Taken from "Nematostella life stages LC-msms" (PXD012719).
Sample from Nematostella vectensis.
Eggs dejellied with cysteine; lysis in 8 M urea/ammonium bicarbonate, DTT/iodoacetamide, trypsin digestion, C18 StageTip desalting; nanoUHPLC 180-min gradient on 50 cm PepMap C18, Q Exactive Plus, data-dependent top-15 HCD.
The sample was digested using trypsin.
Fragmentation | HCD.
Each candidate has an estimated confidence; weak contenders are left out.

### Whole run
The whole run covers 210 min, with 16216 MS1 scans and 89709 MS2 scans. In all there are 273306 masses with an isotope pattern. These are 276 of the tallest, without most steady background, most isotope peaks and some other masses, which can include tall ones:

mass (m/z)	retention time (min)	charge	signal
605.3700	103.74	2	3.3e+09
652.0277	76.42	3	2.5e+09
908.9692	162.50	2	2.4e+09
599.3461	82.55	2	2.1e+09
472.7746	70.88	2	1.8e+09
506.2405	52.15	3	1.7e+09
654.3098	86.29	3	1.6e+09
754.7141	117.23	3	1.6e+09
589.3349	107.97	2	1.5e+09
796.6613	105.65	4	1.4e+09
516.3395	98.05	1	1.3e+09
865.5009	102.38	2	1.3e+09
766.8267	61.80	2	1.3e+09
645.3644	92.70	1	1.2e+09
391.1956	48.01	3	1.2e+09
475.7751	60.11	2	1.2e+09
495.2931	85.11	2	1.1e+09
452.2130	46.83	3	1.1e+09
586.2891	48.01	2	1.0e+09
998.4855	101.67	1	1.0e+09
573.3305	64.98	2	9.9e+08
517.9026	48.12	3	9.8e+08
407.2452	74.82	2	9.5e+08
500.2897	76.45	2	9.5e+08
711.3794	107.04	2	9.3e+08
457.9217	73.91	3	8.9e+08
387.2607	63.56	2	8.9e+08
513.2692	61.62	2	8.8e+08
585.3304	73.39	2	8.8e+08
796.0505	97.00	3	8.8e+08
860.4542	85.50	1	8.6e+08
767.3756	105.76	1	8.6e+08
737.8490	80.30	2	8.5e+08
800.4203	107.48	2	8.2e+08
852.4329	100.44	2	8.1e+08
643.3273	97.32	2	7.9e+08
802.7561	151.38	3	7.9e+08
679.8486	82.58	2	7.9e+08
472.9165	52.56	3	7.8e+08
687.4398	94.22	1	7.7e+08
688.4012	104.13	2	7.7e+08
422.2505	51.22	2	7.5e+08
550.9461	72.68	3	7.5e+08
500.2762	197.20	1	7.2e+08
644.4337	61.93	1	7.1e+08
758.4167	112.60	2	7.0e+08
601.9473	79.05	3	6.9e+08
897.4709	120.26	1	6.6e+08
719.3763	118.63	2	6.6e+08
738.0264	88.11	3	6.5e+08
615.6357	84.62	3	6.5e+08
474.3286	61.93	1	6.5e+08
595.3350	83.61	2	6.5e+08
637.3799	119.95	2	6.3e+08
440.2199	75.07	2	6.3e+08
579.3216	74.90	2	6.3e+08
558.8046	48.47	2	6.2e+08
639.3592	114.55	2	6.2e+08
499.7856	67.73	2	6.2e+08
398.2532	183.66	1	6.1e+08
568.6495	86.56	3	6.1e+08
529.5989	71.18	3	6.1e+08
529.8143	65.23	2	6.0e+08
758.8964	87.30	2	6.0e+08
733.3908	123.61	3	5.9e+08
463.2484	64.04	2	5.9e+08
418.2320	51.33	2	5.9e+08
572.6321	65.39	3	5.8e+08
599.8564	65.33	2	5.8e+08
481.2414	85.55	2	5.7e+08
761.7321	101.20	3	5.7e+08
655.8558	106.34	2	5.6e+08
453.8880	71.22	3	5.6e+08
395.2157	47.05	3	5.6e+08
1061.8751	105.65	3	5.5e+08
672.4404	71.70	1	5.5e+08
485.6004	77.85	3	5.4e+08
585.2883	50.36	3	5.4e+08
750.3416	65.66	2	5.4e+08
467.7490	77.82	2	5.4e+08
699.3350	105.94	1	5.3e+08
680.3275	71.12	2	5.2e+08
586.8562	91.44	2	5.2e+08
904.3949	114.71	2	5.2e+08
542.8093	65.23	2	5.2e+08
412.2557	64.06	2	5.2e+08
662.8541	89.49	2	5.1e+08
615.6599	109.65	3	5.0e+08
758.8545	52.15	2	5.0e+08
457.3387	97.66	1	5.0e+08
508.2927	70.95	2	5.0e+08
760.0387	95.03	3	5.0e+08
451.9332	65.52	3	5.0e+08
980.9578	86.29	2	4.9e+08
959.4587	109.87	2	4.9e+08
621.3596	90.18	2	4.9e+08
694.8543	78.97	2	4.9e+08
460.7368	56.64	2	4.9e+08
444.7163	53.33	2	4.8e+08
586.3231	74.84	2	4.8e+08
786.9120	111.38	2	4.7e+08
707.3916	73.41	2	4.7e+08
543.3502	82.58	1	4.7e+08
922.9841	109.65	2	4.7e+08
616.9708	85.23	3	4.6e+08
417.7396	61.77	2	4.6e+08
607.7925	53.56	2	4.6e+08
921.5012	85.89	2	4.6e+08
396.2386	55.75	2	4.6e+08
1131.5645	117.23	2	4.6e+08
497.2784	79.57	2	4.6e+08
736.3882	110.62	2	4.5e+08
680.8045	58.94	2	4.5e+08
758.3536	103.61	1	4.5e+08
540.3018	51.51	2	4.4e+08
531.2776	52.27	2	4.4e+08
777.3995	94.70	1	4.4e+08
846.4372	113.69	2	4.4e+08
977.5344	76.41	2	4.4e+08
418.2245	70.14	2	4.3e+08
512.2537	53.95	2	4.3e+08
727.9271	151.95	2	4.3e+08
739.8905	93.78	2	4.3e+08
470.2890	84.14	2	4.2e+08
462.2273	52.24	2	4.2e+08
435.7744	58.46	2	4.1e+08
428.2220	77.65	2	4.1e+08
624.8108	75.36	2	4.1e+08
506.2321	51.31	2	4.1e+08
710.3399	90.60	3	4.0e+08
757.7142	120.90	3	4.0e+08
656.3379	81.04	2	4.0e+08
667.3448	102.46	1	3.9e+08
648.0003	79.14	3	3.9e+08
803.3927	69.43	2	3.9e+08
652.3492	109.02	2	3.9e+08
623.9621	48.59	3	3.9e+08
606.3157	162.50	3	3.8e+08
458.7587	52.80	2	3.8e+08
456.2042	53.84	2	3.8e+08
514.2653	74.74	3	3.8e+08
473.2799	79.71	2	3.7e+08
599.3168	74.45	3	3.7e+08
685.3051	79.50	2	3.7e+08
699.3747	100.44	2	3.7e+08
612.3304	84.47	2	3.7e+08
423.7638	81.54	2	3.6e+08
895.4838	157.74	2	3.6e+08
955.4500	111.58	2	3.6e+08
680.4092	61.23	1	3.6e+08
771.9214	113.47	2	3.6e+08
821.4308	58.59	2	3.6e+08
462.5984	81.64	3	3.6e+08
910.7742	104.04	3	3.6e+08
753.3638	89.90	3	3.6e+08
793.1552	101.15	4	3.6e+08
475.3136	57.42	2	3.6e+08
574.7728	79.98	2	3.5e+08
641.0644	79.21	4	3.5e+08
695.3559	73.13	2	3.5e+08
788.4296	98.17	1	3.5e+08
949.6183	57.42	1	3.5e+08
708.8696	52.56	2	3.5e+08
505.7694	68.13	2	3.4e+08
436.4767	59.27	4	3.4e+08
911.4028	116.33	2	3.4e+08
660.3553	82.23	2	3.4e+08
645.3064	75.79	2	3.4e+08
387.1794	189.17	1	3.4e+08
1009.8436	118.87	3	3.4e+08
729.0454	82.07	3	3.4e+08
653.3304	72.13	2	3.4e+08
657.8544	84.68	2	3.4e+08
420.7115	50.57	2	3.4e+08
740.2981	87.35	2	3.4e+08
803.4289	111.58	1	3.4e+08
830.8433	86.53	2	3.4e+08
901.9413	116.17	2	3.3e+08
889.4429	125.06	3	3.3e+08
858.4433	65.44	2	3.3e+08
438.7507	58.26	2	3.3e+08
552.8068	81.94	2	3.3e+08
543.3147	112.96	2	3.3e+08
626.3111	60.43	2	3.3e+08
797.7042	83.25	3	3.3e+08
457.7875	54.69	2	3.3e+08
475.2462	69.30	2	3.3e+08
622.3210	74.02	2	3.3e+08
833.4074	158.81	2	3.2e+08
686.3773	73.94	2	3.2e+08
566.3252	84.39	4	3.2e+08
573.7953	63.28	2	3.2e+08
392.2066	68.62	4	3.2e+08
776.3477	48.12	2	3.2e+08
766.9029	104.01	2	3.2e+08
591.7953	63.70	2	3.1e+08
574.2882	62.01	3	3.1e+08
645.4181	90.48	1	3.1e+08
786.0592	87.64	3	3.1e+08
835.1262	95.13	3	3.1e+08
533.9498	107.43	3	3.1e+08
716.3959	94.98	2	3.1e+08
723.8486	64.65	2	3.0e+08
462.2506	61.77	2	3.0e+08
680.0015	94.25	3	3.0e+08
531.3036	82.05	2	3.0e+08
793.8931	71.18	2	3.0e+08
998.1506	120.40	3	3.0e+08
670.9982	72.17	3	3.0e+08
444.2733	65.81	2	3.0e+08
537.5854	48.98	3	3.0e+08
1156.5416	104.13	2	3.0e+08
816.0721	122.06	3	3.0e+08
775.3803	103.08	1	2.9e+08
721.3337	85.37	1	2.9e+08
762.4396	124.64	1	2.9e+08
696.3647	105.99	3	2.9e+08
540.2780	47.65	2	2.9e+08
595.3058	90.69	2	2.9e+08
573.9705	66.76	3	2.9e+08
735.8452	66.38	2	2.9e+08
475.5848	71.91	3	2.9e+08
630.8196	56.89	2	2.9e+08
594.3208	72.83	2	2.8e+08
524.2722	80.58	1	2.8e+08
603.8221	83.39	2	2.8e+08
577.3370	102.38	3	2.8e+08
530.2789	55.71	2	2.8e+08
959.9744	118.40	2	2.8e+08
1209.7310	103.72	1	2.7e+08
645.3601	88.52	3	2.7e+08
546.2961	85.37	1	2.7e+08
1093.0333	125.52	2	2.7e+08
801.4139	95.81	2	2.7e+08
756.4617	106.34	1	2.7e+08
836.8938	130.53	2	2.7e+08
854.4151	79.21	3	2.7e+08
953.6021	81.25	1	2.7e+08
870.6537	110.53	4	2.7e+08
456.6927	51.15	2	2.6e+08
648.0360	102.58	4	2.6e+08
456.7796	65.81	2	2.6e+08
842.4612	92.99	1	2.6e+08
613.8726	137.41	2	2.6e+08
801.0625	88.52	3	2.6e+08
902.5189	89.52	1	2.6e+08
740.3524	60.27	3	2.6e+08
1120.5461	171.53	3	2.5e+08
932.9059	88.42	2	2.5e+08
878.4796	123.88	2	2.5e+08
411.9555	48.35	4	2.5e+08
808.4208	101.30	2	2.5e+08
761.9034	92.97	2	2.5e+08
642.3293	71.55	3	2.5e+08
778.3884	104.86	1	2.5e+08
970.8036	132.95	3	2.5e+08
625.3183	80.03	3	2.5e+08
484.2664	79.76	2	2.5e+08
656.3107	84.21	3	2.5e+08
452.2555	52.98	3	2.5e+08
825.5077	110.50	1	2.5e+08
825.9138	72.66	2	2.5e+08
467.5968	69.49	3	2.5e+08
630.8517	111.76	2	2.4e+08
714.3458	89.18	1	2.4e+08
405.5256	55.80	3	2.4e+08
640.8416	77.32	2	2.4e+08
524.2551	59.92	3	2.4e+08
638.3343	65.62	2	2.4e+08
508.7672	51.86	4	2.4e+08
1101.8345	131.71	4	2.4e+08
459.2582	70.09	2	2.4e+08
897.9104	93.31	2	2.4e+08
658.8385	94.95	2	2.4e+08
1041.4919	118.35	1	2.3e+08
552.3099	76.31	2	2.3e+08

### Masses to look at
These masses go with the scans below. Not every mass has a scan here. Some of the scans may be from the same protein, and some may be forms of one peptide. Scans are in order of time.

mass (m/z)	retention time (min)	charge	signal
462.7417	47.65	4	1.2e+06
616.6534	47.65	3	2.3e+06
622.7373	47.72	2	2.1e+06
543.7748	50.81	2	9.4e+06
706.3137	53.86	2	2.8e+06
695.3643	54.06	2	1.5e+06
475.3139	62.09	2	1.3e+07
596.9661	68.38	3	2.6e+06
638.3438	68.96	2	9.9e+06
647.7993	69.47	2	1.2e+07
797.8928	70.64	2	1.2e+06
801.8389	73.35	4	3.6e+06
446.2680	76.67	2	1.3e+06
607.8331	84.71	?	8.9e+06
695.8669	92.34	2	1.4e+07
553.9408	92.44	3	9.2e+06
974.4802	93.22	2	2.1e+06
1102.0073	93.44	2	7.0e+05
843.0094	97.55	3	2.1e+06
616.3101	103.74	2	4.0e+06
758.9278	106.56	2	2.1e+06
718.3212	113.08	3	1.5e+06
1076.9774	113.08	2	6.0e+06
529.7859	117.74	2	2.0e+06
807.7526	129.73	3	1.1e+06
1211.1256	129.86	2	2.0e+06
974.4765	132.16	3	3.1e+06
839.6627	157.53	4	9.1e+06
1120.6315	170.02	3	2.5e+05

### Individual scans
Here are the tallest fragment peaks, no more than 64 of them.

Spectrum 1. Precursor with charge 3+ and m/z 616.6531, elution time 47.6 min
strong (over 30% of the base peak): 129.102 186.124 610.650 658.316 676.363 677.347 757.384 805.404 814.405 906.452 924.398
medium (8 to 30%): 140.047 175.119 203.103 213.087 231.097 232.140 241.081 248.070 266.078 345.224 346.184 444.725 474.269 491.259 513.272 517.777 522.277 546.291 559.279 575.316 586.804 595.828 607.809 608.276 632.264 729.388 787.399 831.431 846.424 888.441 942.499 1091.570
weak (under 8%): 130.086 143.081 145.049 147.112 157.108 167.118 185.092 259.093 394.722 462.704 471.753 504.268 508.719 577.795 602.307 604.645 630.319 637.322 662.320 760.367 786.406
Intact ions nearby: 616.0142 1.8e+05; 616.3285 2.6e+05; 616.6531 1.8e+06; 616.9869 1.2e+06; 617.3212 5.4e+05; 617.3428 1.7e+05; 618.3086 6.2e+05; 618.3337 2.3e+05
Identified fragments:
- y1 +R, 175.119
- y2 +G, 232.140
- y3 +I, 345.224
- y4 +E, 474.269
- y5 +T, 575.316
- y6 +T, 676.363
- y7 +E, 805.404
- y8 +T, 906.452
- y9 2+ +K, 517.777
- y10 +G, 1091.570
- y10 2+, 546.291
- y11 2+ +V, 595.828
- y16 2+, 846.424
- b6, 658.316
- b7 +V, 757.384
- b8 +G, 814.405
- b9 +K, 942.499
- b9 2+, 471.753
- b10 2+ +T, 522.277
- b11 2+ +E, 586.804
- b12 2+ +T, 637.322
- y1-H2O, 157.108
- y7-H2O, 787.399
- y8-H2O, 888.441
- y8-H2O 2+, 444.725
- b10-H2O 2+, 513.272
- b11-H2O 2+, 577.795
- a6, 630.319
- a7, 729.388
- a8, 786.406
- prec-H2O 3+, 610.650
- int PS, 185.092
- int GK, 186.124
- int TT, 203.103
- int TE-H2O, 213.087
- int TE, 231.097
Call: RPSTSEVGKTETTEIGR (99%)

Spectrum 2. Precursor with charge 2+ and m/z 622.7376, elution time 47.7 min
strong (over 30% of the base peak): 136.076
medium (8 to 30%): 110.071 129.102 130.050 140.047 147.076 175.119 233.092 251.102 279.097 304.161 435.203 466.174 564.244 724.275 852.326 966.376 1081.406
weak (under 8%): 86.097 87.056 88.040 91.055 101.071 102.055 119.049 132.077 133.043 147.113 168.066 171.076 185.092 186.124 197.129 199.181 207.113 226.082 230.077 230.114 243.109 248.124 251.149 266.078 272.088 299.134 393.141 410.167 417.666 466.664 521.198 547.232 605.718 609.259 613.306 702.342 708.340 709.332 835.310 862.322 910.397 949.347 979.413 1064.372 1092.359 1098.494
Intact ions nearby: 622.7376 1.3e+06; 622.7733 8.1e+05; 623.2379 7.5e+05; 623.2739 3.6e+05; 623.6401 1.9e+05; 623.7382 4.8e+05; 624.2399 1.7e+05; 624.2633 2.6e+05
Identified fragments:
- y1 +R, 175.119
- y2 +E, 304.161
- y3 +M, 435.203
- y4 +E, 564.244
- y5 +C[+57.0215], 724.275
- y6 +Q, 852.326
- y7 +N, 966.376
- y8 +D, 1081.406
- b2 +YD, 279.097
- b3 +N, 393.141
- b4 +Q, 521.198
- y6-NH3, 835.310
- y6-H2O 2+, 417.666
- y7-NH3, 949.347
- y8-NH3, 1064.372
- a2, 251.102
- int DN, 230.077
- int NQ, 243.109
- N immonium, 87.056
- D immonium, 88.040
- Q immonium, 101.071
- E immonium, 102.055
- C(cam) immonium, 133.043
- Y immonium, 136.076
Call: YDNQC[+57.0215]EMER (99%)

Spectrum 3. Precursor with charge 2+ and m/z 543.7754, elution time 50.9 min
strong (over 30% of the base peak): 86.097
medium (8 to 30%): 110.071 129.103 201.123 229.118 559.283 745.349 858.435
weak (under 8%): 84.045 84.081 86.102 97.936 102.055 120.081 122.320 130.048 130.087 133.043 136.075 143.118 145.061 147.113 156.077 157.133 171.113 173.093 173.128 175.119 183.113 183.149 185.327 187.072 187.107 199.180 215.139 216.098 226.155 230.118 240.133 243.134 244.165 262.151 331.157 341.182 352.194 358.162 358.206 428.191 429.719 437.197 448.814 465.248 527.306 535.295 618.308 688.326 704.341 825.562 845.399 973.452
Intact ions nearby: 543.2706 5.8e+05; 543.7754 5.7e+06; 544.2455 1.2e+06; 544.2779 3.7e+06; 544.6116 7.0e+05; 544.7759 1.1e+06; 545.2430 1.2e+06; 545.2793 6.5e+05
Identified fragments:
- y1 +K, 147.113
- y2 +P, 244.165
- y3 +N, 358.206
- y5 +SN, 559.283
- y6 +E, 688.326
- y7 +G, 745.349
- y8 +L, 858.435
- y8 2+, 429.719
- y9 +D, 973.452
- b2 +ID, 229.118
- y1-H2O, 129.103
- y1-NH3, 130.087
- y2-H2O, 226.155
- y3-NH3, 341.182
- a2, 201.123
- int LG-CO, 143.118
- int LG, 171.113
- int GE, 187.072
- E-H2O immonium, 84.045
- K-NH3 immonium, 84.081
- L/I immonium, 86.097
- E immonium, 102.055
Call: IDLGESNNPK (99%)

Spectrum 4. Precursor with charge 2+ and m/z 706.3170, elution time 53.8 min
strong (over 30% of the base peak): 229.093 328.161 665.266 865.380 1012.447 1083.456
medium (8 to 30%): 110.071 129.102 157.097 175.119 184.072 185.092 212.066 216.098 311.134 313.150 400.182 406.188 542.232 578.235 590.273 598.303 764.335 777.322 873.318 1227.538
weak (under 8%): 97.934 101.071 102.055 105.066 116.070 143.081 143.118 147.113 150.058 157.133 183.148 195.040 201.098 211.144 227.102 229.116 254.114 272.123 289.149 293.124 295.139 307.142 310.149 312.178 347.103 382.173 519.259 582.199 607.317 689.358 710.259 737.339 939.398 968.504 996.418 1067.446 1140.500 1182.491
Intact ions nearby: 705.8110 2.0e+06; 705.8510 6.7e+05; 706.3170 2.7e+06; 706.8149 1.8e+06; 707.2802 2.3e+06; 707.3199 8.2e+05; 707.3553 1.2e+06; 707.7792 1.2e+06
Identified fragments:
- y1 +R, 175.119
- y3 +C[+57.0215]A, 406.188
- y5 +GD, 578.235
- y6 +S, 665.266
- y7 +V, 764.335
- y8 +T, 865.380
- y9 +F, 1012.447
- y10 +Q, 1140.500
- y11 +S, 1227.538
- b2 +SP, 185.092
- b3 +S, 272.123
- b4 +Q, 400.182
- b3-H2O, 254.114
- b4-H2O, 382.173
- a2, 157.097
- int PSQ-H2O, 295.139
- int PSQ, 313.150
- int DC[+57.0215]A, 347.103
- Q immonium, 101.071
Call: SPSQFTVSGDC[+57.0215]AR (99%)

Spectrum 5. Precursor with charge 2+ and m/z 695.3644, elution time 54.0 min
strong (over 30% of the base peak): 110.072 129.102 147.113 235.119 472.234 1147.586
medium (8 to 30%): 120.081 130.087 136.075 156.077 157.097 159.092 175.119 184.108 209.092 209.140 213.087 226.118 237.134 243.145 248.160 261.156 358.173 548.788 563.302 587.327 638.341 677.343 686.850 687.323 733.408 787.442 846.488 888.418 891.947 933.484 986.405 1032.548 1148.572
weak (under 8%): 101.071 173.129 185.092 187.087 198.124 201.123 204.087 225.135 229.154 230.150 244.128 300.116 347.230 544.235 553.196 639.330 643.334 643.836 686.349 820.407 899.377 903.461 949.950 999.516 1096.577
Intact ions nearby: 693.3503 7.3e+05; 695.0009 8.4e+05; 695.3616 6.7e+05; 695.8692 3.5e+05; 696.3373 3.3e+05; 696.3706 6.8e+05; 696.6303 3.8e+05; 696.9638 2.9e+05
Identified fragments:
- y1 +K, 147.113
- y2 +T, 248.160
- y3 +V, 347.230
- y5 +SE, 563.302
- y7 +GL, 733.408
- y8 +L, 846.488
- y10 +GE, 1032.548
- y11 +D, 1147.586
- y12 2+ +K, 638.341
- b2 +NK, 243.145
- b3 +D, 358.173
- b5 +GE, 544.235
- y1-H2O, 129.102
- y1-NH3, 130.087
- y2-H2O, 230.150
- b2-H2O, 225.135
- b2-NH3, 226.118
- prec-H2O 2+, 686.349
- prec-NH3 2+, 686.850
Call: NKDGELGLSEVTK (99%)

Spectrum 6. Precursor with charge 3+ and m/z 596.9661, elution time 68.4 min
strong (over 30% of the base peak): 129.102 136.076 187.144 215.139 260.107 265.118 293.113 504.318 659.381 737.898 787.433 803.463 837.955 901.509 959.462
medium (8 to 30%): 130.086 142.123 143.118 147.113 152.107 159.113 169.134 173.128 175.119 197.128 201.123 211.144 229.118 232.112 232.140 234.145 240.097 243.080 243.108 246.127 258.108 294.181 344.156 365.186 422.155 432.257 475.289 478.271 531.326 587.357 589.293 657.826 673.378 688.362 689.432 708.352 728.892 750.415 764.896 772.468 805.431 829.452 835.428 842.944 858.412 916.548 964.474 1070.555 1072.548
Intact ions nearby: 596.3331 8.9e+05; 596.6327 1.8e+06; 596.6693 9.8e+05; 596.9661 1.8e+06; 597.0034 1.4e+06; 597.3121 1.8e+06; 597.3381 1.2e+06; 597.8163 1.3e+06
Identified fragments:
- y1 +K, 147.113
- y2 +S, 234.145
- y3 +M, 365.186
- y4 +L, 478.271
- y7 +DQH, 858.412
- y8 +T, 959.462
- y9 +L, 1072.548
- y12 2+ +GGQ, 657.826
- y13 2+ +T, 708.352
- y14 2+ +I, 764.896
- b2 +VC[+57.0215], 260.107
- y1-H2O, 129.102
- y1-NH3, 130.086
- a2, 232.112
Call: VC[+57.0215]ITGGQLTDQHLMSK at M+1 (99%)

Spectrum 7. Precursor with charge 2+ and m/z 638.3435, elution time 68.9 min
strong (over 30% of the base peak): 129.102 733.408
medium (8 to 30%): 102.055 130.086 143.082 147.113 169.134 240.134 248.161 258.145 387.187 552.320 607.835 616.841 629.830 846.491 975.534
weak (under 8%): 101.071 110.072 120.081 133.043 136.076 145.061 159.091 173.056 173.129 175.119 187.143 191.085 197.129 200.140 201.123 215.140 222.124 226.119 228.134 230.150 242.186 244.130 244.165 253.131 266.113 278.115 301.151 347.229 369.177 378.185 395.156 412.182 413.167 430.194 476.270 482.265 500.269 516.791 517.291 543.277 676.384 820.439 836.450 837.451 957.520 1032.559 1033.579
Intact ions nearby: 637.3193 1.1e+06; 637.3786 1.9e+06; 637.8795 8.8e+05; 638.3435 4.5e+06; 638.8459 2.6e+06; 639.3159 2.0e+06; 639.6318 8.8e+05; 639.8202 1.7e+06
Compared with scan 5, this peptide measures about 114.04 Da lighter. The peaks in common include scan 5's y1, y2, y3, y7, y8 and y10. Moved by the same mass: scan 5's b3 to 244.130 (b2 here), b5 to 430.194 (b4 here).
Identified fragments:
- y1 +K, 147.113
- y2 +T, 248.161
- y3 +V, 347.229
- y4 +E, 476.270
- y6 +LS, 676.384
- y7 +G, 733.408
- y8 +L, 846.491
- y9 +E, 975.534
- y10 +G, 1032.559
- b2 +KD, 244.130
- b3 +G, 301.151
- b4 +E, 430.194
- b5 +L, 543.277
- y1-H2O, 129.102
- y1-NH3, 130.086
- y2-H2O, 230.150
- y9-H2O, 957.520
- b2-H2O, 226.119
- b4-H2O, 412.182
- b4-NH3, 413.167
- prec-NH3 2+, 629.830
- int GLS-H2O, 240.134
- int GLS, 258.145
- int GLSE, 387.187
- E immonium, 102.055
Call: KDGELGLSEVTK (99%)

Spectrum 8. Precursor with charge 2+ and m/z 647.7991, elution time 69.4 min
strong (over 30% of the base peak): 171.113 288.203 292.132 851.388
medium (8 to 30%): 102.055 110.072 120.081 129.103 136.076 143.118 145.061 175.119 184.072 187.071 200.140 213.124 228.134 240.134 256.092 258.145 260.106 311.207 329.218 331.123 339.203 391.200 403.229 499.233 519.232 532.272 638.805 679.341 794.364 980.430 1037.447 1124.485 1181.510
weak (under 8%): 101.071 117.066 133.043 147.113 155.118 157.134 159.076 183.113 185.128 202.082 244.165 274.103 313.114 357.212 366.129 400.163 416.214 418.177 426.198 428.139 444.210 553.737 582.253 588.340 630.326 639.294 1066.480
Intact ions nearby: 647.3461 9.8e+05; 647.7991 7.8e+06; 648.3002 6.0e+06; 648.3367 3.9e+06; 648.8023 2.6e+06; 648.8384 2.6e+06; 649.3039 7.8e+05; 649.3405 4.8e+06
Identified fragments:
- y1 +R, 175.119
- y2 +I, 288.203
- y3 +D, 403.229
- y4 +E, 532.272
- y5 +F, 679.341
- y6 +D, 794.364
- y7 +G, 851.388
- y7 2+, 426.198
- y8 +E, 980.430
- y9 +G, 1037.447
- y9 2+, 519.232
- y10 +S, 1124.485
- y11 +G, 1181.510
- b2 +LG, 171.113
- b3 +S, 258.145
- b5 +GE, 444.210
- y10-H2O 2+, 553.737
- y11-H2O 2+, 582.253
- b3-H2O, 240.134
- a2, 143.118
- a5, 416.214
- int GS-CO, 117.066
- int GS, 145.061
- int GE-CO, 159.076
- int GSG-H2O, 184.072
- int GE, 187.071
- int GSG, 202.082
- int SGE-H2O, 256.092
- int SGE, 274.103
- int GSGE, 331.123
- E immonium, 102.055
- F immonium, 120.081
Call: LGSGEGDFEDIR (99%)

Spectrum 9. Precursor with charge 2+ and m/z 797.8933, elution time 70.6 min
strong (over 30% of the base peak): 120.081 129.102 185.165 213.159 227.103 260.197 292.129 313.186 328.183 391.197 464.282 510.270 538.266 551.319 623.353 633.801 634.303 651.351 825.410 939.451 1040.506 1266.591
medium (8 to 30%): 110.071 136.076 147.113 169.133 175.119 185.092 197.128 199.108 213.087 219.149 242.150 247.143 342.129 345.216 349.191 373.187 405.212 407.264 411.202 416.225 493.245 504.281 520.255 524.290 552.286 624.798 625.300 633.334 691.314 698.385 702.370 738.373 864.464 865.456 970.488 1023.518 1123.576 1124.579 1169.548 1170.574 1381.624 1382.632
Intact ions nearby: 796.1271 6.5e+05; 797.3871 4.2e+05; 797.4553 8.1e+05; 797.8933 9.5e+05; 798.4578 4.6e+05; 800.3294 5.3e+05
Identified fragments:
- y1 +R, 175.119
- y4 +ATY, 510.270
- y5 +I, 623.353
- y6 +D, 738.373
- y7 +S, 825.410
- y8 +N, 939.451
- y9 +T, 1040.506
- y10 +E, 1169.548
- y11 +P, 1266.591
- y11 2+, 633.801
- y12 +D, 1381.624
- y12 2+, 691.314
- b2 +LV, 213.159
- b3 +D, 328.183
- y4-NH3, 493.245
- y11-H2O 2+, 624.798
- a2, 185.165
- int DPE, 342.129
- Y immonium, 136.076
- y11-H2O 2+ isotope, 625.300
- y11 2+ isotope, 634.303
- y12 isotope, 1382.632
Call: LVDPETNSDIATYR at M+1 (99%)

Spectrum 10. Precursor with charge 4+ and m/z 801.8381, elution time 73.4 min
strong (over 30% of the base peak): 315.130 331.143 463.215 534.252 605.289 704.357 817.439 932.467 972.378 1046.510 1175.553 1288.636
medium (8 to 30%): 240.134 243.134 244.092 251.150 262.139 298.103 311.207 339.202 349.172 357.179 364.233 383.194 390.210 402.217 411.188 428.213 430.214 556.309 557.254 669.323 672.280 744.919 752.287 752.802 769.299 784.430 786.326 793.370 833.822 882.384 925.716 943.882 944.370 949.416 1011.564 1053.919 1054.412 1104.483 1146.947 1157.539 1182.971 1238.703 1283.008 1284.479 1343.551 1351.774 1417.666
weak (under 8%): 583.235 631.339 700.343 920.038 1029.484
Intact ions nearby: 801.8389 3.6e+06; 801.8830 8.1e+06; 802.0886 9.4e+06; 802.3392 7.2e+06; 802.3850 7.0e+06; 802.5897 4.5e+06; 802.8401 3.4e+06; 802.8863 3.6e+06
Identified fragments:
- y4, 390.210
- y9, 949.416
- y12 +PC[+57.0215]H, 1343.551
- y12 2+, 672.280
- y13 2+ +C[+57.0215], 752.287
- y14 2+ +Y, 833.822
- y16 2+ +GY, 943.882
- y17 2+ +G, 972.378
- y18 2+ +Y, 1053.919
- y20 2+ +GE, 1146.947
- y23 2+ +SNA, 1283.008
- y25 3+ +PI, 925.716
- b3 +LGC[+57.0215], 331.143
- b4 +V, 430.214
- a4, 402.217
- y18 2+ isotope, 1054.412
Call: LGC[+57.0215]VPISNAGEYGGYYC[+57.0215]PC[+57.0215]HGSHYDASGR (90%)

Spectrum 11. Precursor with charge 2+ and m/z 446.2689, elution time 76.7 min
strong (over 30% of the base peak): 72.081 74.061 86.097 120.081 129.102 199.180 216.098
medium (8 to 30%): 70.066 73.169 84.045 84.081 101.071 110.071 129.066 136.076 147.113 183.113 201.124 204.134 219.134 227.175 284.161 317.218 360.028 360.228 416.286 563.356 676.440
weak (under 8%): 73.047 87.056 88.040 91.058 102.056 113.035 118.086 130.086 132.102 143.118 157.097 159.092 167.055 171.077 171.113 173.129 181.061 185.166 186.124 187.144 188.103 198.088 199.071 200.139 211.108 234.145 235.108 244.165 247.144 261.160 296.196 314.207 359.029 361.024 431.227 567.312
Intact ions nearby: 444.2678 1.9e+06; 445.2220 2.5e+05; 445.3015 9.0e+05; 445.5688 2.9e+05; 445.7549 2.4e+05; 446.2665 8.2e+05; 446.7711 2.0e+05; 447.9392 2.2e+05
Identified fragments:
- y1 +K, 147.113
- y2 +G, 204.134
- y3 +L, 317.218
- y4 +V, 416.286
- y5 +F, 563.356
- y1-H2O, 129.102
- y1-NH3, 130.086
- y2-H2O, 186.124
- int FVL, 360.228
- V immonium, 72.081
- E-H2O immonium, 84.045
- K-NH3 immonium, 84.081
- L/I immonium, 86.097
- E immonium, 102.056
- F immonium, 120.081
Call: AEKFVLGK (85%) or another sequence or form (15%)

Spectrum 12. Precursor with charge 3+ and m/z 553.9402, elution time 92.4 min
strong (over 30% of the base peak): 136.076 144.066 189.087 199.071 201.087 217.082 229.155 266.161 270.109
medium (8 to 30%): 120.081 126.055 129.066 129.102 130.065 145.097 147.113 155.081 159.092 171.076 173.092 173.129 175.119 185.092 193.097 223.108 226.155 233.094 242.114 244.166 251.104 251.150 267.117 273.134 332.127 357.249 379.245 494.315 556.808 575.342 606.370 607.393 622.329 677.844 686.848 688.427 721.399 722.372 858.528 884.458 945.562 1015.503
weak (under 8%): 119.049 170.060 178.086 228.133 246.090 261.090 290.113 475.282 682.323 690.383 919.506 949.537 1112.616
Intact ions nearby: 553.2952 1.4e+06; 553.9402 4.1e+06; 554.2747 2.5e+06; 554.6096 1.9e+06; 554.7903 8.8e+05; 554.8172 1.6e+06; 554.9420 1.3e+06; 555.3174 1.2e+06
Identified fragments:
- y2 +PL, 229.155
- y3 +K, 357.249
- y4 +H, 494.315
- y5 +L, 607.393
- y8 +DNI, 949.537
- y8 2+, 475.282
- y9 +Y, 1112.616
- y9 2+, 556.808
- y10 2+ +M, 622.329
- y11 2+ +E, 686.848
- y12 2+ +A, 722.372
- b2 +DT, 217.082
- y11-H2O 2+, 677.844
- b2-H2O, 199.071
- b3-H2O, 270.109
- a2, 189.087
- int TA-CO, 145.097
- int TA-H2O, 155.081
- int TA, 173.092
- int AE, 201.087
- int KP, 226.155
- int NI, 228.133
- int EM-CO, 233.094
- int LH, 251.150
- int EM, 261.090
- int HK, 266.161
- int AEM, 332.127
- int LHK, 379.245
- Y immonium, 136.076
Call: DTAEMYDNILHKPL (99%)

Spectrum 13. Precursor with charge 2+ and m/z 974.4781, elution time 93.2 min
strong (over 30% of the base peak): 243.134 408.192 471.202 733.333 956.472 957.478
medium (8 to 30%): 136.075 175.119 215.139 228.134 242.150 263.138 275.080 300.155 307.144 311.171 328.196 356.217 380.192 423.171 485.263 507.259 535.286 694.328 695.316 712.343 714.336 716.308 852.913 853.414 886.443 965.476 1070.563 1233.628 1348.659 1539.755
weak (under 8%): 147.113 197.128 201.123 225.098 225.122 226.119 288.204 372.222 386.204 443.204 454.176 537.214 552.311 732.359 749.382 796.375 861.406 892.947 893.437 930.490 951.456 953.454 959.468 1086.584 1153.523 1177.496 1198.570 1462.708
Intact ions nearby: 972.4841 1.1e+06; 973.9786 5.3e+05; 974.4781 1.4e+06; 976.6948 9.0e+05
Identified fragments:
- y1 +K, 147.113
- y2 +C[+57.0215], 307.144
- y3 +T, 408.192
- y4 +V, 507.259
- y6 +EL, 749.382
- y7 +H, 886.443
- y8 +A, 957.478
- y9 +L, 1070.563
- y10 +Y, 1233.628
- y11 +D, 1348.659
- y12 +N, 1462.708
- y13 2+ +E, 796.375
- y14 2+ +L, 852.913
- b2 +LE, 243.134
- b3 +L, 356.217
- b4 +E, 485.263
- b6 +ND, 714.336
- b10, 1198.570
- b13 +ELV, 1539.755
- y6-NH3, 732.359
- b2-H2O, 225.122
- b12-NH3 2+, 712.343
- a2, 215.139
- prec-NH3 2+, 965.476
- int VT, 201.123
- int HEL, 380.192
- Y immonium, 136.075
- y14 2+ isotope, 853.414
Call: LELENDYLAHELVTC[+57.0215]K at M+1 (99%)

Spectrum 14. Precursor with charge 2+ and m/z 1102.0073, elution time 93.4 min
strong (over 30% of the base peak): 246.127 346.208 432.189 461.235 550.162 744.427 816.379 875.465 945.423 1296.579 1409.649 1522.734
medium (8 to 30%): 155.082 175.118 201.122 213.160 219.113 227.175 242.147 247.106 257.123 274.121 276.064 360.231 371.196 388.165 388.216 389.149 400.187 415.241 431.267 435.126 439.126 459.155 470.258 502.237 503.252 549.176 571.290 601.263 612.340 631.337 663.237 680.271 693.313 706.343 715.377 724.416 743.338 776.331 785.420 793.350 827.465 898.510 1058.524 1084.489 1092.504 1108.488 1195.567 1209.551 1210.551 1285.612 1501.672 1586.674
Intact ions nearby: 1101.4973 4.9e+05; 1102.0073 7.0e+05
Identified fragments:
- y1 +R, 175.118
- y7, 816.379
- y8 +E, 945.423
- y9 +Y, 1108.488
- y11 +ST, 1296.579
- y12 +I, 1409.649
- y13 +I, 1522.734
- b5, 680.271
- b6 +I, 793.350
- y5-NH3, 601.263
- b2-H2O, 274.121
- b3-NH3, 435.126
- b4-H2O, 549.176
- b4-NH3, 550.162
- b5-NH3, 663.237
- b6-NH3, 776.331
- prec-H2O 2+, 1092.504
- int IS, 201.122
- int II, 227.175
- int C[+57.0215]D, 276.064
- int C[+57.0215]DI, 389.149
- int YC[+57.0215]D, 439.126
Call: QYC[+57.0215]DIIISTYEPTEEGQR at M+1 (90%)

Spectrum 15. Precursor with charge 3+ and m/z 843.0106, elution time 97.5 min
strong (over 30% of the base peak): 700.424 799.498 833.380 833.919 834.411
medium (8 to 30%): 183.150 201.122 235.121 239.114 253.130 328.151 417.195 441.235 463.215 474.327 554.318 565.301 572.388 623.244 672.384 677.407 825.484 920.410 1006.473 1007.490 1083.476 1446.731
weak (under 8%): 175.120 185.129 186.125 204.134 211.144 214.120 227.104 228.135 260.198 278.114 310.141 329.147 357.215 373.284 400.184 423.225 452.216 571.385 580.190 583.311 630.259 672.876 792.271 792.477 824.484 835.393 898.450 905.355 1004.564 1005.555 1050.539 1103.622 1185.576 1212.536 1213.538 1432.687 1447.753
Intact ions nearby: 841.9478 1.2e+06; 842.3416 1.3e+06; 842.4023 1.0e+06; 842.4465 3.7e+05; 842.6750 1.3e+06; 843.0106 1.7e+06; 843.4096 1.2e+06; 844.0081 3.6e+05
Identified fragments:
- y2 +GK, 204.134
- y5 +GSD, 463.215
- y6 +C[+57.0215], 623.244
- y8 +PL, 833.380
- y8 2+, 417.195
- y9 +S, 920.410
- y10 +Y, 1083.476
- y11 +E, 1212.536
- b5, 580.190
- b7 +PD, 792.271
- b8 +I, 905.355
- y2-H2O, 186.125
- y11 isotope, 1213.538
Call: ATC[+57.0215]SC[+57.0215]PDIC[+57.0215]TFEYSPLC[+57.0215]GSDGK at M+2 (90%)

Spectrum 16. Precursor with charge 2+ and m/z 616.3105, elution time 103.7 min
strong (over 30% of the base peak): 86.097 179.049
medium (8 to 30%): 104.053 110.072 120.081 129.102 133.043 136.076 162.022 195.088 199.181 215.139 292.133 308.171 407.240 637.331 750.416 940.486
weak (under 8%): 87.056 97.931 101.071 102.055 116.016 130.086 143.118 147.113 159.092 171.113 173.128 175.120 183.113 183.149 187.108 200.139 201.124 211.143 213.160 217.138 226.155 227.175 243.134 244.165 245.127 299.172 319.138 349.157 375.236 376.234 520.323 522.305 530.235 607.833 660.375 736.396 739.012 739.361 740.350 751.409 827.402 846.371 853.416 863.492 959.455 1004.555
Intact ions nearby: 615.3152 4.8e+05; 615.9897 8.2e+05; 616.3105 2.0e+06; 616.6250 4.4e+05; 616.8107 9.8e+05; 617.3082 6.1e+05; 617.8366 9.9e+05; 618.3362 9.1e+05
Identified fragments:
- y1 +C[+57.0215], 179.049
- y2 +L, 292.133
- y3 +G, 349.157
- b2 +GH, 195.088
- b3 +I, 308.171
- b4 +V, 407.240
- b5 +L, 520.323
- b7 +TD, 736.396
- b9 +FG, 940.486
- int GL-CO, 143.118
- int GL, 171.113
- int IV, 213.160
- int LT, 215.139
- L/I immonium, 86.097
- H immonium, 110.072
- F immonium, 120.081
- C(cam) immonium, 133.043
Call: GHIVLTDFGLC[+57.0215] (99%)

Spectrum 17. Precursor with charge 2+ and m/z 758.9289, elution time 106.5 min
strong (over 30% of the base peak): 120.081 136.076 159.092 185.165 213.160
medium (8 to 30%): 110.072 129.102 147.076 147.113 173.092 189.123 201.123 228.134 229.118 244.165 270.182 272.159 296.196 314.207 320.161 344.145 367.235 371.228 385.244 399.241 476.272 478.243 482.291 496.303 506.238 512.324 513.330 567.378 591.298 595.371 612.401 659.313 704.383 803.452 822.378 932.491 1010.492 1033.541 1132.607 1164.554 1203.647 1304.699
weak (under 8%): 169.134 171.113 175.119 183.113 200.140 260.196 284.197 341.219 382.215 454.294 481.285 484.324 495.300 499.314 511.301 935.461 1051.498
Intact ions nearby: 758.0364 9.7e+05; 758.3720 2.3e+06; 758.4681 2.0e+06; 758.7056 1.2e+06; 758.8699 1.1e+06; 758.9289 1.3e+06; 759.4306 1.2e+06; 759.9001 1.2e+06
Identified fragments:
- y1 +K, 147.113
- y2 +I, 260.196
- y4 +SE, 476.272
- y5 +D, 591.298
- y6 +L, 704.383
- y7 +V, 803.452
- y8 +E, 932.491
- y9 +T, 1033.541
- y10 +V, 1132.607
- y11 +A, 1203.647
- y12 +T, 1304.699
- b2 +VI, 213.160
- b3 +T, 314.207
- b4 +A, 385.244
- y1-H2O, 129.102
- y3-H2O, 371.228
- b3-H2O, 296.196
- b4-H2O, 367.235
- a2, 185.165
- int TAV, 272.159
Call: VITAVTEVLDSEIK (99%)

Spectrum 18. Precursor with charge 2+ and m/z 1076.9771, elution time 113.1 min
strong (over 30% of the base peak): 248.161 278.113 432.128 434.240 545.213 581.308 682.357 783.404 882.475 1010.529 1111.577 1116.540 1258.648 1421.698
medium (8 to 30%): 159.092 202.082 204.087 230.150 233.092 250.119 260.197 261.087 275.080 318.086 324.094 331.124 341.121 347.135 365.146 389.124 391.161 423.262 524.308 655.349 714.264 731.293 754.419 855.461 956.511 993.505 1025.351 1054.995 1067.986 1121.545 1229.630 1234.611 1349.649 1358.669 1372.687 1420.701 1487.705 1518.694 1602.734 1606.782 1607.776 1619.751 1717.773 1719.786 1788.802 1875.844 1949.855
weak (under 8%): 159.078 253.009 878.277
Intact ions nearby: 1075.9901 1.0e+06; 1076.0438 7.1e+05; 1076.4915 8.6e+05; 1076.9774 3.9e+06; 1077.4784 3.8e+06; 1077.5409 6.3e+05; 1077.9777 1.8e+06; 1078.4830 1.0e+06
Identified fragments:
- y2 +TK, 248.161
- y3 +W, 434.240
- y4 +F, 581.308
- y5 +T, 682.357
- y6 +T, 783.404
- y7 +V, 882.475
- y8 +Q, 1010.529
- y9 +T, 1111.577
- y10 +F, 1258.648
- y11 +N, 1372.687
- y12 +D, 1487.705
- y13 +D, 1602.734
- y14 +D, 1717.773
- y15 +A, 1788.802
- y16 +S, 1875.844
- b2 +YN, 278.113
- b3 +S, 365.146
- y2-H2O, 230.150
- y8-NH3, 993.505
- b2-NH3, 261.087
- b3-H2O, 347.135
- b8-NH3, 878.277
- b9-NH3, 1025.351
- a2, 250.119
- int SA, 159.078
- int NS, 202.082
- W immonium, 159.092
Call: YNSADDDNFTQVTTFWTK (99%)

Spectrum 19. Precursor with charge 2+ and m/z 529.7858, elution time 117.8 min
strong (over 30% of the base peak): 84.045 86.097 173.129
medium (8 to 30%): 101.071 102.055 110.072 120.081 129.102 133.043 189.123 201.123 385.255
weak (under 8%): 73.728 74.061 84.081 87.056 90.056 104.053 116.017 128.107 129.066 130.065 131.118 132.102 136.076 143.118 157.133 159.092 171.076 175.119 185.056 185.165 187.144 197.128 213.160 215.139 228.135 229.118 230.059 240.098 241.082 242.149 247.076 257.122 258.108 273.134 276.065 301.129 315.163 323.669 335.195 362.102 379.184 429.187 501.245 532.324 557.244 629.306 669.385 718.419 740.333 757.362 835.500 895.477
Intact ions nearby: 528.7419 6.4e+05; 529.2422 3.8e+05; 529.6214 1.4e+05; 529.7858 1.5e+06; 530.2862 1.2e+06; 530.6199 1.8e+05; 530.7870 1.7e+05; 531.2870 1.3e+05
Identified fragments:
- y1 +A, 90.056
- y2 +V, 189.123
- b2 +SI, 201.123
- b3 +N, 315.163
- b4 +W, 501.245
- b5 +Q, 629.306
- b6 +Q, 757.362
- b6-NH3, 740.333
- a2, 173.129
- int LV-CO, 185.165
- int LV, 213.160
- int IN, 228.135
- int QL, 242.149
- int NW-CO, 273.134
- int NW, 301.129
- int NWQ, 429.187
- int NWQQ, 557.244
- Q-NH3 immonium, 84.045
- L/I immonium, 86.097
- N immonium, 87.056
- Q immonium, 101.071
- W immonium, 159.092
Call: SINWQQLVA (90%)

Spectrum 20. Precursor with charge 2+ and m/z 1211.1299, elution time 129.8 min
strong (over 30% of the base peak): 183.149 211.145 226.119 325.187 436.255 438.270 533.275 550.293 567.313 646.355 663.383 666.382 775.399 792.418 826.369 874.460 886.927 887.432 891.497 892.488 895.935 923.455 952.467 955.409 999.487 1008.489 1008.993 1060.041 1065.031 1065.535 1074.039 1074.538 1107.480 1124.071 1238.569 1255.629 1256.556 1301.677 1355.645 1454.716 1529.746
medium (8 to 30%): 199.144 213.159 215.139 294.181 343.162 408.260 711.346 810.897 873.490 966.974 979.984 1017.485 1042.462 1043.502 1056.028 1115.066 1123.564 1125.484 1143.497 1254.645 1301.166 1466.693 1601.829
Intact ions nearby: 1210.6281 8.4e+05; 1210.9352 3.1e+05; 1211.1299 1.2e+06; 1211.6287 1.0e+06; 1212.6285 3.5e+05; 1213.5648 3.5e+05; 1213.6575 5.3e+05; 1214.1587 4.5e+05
Identified fragments:
- y14, 1529.746
- b3 +GPA, 226.119
- b5 +PL, 436.255
- b6 +N, 550.293
- b7 +L, 663.383
- b8 +E, 792.418
- b9 +V, 891.497
- b12 +PEH, 1254.645
- b15 +SFL, 1601.829
- b17 2+ +DE, 923.455
- b18 2+ +S, 966.974
- b19 2+ +T, 1017.485
- b20 2+ +L, 1074.039
- b21 2+ +V, 1123.564
- b6-NH3, 533.275
- b7-NH3, 646.355
- b8-NH3, 775.399
- b9-H2O, 873.490
- b9-NH3, 874.460
- b19-H2O 2+, 1008.489
- b19-NH3 2+, 1008.993
- b20-H2O 2+, 1065.031
- b20-NH3 2+, 1065.535
- b21-NH3 2+, 1115.066
- a5, 408.260
- int PLN, 325.187
- int PLNL, 438.270
- int PLNLE, 567.313
- int PLNLEV, 666.382
- int PEHSFL, 711.346
- b20 2+ isotope, 1074.538
- b21 2+ isotope, 1124.071
Call: GPAPLNLEVPEHSFLDESTLVVG at M+1 (99%)

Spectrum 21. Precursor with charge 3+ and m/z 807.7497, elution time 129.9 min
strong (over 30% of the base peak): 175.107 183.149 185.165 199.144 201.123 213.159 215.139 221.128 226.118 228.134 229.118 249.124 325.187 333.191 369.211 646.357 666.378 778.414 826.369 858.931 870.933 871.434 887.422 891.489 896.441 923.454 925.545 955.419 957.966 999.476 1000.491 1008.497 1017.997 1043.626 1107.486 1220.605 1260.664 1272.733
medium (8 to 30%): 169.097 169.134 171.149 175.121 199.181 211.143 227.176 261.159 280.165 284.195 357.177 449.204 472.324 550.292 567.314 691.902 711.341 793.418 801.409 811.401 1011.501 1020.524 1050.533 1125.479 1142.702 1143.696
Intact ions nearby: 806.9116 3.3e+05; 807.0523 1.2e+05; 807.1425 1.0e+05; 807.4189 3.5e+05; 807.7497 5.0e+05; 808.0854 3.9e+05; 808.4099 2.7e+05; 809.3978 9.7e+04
Identified fragments:
- y2 +VG, 175.107
- b3 +GPA, 226.118
- b6 +PLN, 550.292
- b9 +LEV, 891.489
- b15 2+, 801.409
- b16 2+ +D, 858.931
- b17 2+ +E, 923.454
- b7-NH3, 646.357
- b18-H2O 2+, 957.966
- b19-H2O 2+, 1008.497
- int PLN, 325.187
- int NLE, 357.177
- int PLNLE, 567.314
- int PLNLEV, 666.378
- int PEHSFL, 711.341
Call: GPAPLNLEVPEHSFLDESTLVVG at M+1 (90%)

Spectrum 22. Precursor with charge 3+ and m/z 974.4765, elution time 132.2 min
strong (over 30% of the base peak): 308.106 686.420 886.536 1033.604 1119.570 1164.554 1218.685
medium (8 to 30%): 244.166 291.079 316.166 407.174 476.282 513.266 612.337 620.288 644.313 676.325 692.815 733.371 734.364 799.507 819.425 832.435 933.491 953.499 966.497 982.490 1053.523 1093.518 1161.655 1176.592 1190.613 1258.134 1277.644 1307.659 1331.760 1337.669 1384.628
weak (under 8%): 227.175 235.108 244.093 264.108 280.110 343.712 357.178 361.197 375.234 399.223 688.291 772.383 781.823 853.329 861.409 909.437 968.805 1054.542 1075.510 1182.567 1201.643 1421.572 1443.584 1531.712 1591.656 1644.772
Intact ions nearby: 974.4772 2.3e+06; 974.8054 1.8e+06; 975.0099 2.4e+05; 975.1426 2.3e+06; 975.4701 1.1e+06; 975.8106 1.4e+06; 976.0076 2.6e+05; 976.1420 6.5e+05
Identified fragments:
- y3 +SLR, 375.234
- y4 +T, 476.282
- y6 +PI, 686.420
- y6 2+, 343.712
- y7 +L, 799.507
- y8 +S, 886.536
- y9 +F, 1033.604
- y10 +Q, 1161.655
- y11 +G, 1218.685
- y12 +I, 1331.760
- y19 2+, 1054.542
- y21 2+ +DE, 1176.592
- y22 2+ +Y, 1258.134
- y23 2+ +V, 1307.659
- b2 +FC[+57.0215], 308.106
- b3 +V, 407.174
- b12, 1443.584
- y11-NH3, 1201.643
- a2, 280.110
- prec-NH3 3+, 968.805
- int FS, 235.108
- int PITS, 399.223
Call: FC[+57.0215]VYDEDVGKDDFIGQFSLPITSLR (99%)

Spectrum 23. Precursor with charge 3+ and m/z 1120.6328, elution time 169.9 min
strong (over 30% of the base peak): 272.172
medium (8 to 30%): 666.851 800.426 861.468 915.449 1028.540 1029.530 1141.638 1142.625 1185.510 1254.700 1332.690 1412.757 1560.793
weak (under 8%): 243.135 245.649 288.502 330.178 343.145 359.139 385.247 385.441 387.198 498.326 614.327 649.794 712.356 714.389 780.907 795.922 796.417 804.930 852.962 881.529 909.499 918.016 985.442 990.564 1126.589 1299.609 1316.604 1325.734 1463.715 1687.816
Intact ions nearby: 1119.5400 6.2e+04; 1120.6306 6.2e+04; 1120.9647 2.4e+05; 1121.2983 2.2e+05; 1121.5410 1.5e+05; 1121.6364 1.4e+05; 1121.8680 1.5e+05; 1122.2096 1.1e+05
Identified fragments:
- y2 +PR, 272.172
- y3 +D, 387.198
- y5 +NL, 614.327
- y7 +SV, 800.426
- y8 +D, 915.449
- y9 +L, 1028.540
- y10 +L, 1141.638
- y11 +I, 1254.700
- y12 +A, 1325.734
- y13 +S, 1412.757
- b15 2+, 804.930
- b16 2+ +L, 861.468
- b17 2+ +L, 918.016
- b15-H2O 2+, 795.922
- b15-NH3 2+, 796.417
- b16-NH3 2+, 852.962
- b17-NH3 2+, 909.499
- int SNK, 330.178
- int TGLL, 385.247
Call: ILSNKPDLLDNQVTGLLLSAILLDSVNLDPR (90%)

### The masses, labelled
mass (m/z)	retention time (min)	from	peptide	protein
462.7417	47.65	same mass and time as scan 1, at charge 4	RPSTSEVGKTETTEIGR	Cytochrome b-c1 complex subunit Rieske, mitochondrial (A7SI73)
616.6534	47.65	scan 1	RPSTSEVGKTETTEIGR	Cytochrome b-c1 complex subunit Rieske, mitochondrial (A7SI73)
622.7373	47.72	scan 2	YDNQC[+57.0215]EMER	Kazal-like domain-containing protein (A7T5U4)
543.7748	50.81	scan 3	IDLGESNNPK	Uncharacterized protein (A7SEW2)
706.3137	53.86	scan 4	SPSQFTVSGDC[+57.0215]AR	Catalase immune-responsive domain-containing protein (A7S3Q8)
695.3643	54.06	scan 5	NKDGELGLSEVTK	Phosphoinositide phospholipase C (A7SDH9)
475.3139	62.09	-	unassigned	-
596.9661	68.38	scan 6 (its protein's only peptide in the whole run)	VC[+57.0215]ITGGQLTDQHLMSK at M+1	Uncharacterized protein (A7SE80) (rests on one peptide)
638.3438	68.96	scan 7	KDGELGLSEVTK	Phosphoinositide phospholipase C (A7SDH9)
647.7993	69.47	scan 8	LGSGEGDFEDIR	Uncharacterized protein (A7SEW2)
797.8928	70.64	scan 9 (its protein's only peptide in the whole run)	LVDPETNSDIATYR at M+1	Rab GTPase-activating protein 1 (A7SQA7) (rests on one peptide)
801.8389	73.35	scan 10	LGC[+57.0215]VPISNAGEYGGYYC[+57.0215]PC[+57.0215]HGSHYDASGR	Cytochrome b-c1 complex subunit Rieske, mitochondrial (A7SI73)
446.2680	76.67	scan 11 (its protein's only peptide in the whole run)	AEKFVLGK	Uncharacterized protein (A7T9T7) (rests on one peptide)
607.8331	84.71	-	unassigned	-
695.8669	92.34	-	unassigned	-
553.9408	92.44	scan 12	DTAEMYDNILHKPL	Uncharacterized protein (A7SEW2)
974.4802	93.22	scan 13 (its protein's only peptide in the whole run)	LELENDYLAHELVTC[+57.0215]K at M+1	Rab GTPase-activating protein 1 (A7SQA7) (rests on one peptide)
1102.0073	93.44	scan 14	QYC[+57.0215]DIIISTYEPTEEGQR at M+1	Phosphoinositide phospholipase C (A7SDH9)
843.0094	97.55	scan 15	ATC[+57.0215]SC[+57.0215]PDIC[+57.0215]TFEYSPLC[+57.0215]GSDGK at M+2	Kazal-like domain-containing protein (A7T5U4)
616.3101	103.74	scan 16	GHIVLTDFGLC[+57.0215]	Uncharacterized protein (A7SEW2)
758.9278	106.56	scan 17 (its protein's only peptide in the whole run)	VITAVTEVLDSEIK	Uncharacterized protein (A7SE80) (rests on one peptide)
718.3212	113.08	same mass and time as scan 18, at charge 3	YNSADDDNFTQVTTFWTK	Catalase immune-responsive domain-containing protein (A7S3Q8)
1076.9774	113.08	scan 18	YNSADDDNFTQVTTFWTK	Catalase immune-responsive domain-containing protein (A7S3Q8)
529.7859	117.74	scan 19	SINWQQLVA	Uncharacterized protein (A7SEW2)
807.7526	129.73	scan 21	GPAPLNLEVPEHSFLDESTLVVG at M+1	Cytochrome b-c1 complex subunit Rieske, mitochondrial (A7SI73)
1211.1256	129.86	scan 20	GPAPLNLEVPEHSFLDESTLVVG at M+1	Cytochrome b-c1 complex subunit Rieske, mitochondrial (A7SI73)
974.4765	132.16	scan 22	FC[+57.0215]VYDEDVGKDDFIGQFSLPITSLR	Phosphoinositide phospholipase C (A7SDH9)
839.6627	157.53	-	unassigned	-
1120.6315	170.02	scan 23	ILSNKPDLLDNQVTGLLLSAILLDSVNLDPR	Uncharacterized protein (A7SCR9)

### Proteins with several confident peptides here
- Scans 1, 10, 20 and 21: 3 peptides of Cytochrome b-c1 complex subunit Rieske, mitochondrial (NEMVEDRAFT_v1g212662, A7SI73). These scans cover residues 80-96, 206-234 and 238-260 of its 260 residues.
- Scans 2 and 15: 2 peptides of Kazal-like domain-containing protein (NEMVEDRAFT_v1g8226, A7T5U4). These scans cover residues 23-44 and 46-54 of its 63 residues.
- Scans 3, 8, 12, 16 and 19: 5 peptides of Uncharacterized protein (NEMVEDRAFT_v1g115630, A7SEW2). These scans cover residues 59-68, 210-220, 277-290, 316-327 and 334-342 of its 410 residues.
- Scans 4 and 18: 2 peptides of Catalase immune-responsive domain-containing protein (NEMVEDRAFT_v1g103340, A7S3Q8). These scans cover residues 21-51 of its 106 residues.
- Scans 5, 7, 14 and 22: 4 peptides of Phosphoinositide phospholipase C (NEMVEDRAFT_v1g114299, A7SDH9). These scans cover residues 66-78, 160-177 and 614-638 of its 665 residues.
- Scans 6 and 17: 2 peptides of Uncharacterized protein (NEMVEDRAFT_v1g188797, A7SE80). These scans cover residues 130-143 and 313-328 of its 569 residues.
- Scans 9 and 13: 2 peptides of Rab GTPase-activating protein 1 (NEMVEDRAFT_v1g192360, A7SQA7). These scans cover residues 48-61 and 686-701 of its 895 residues.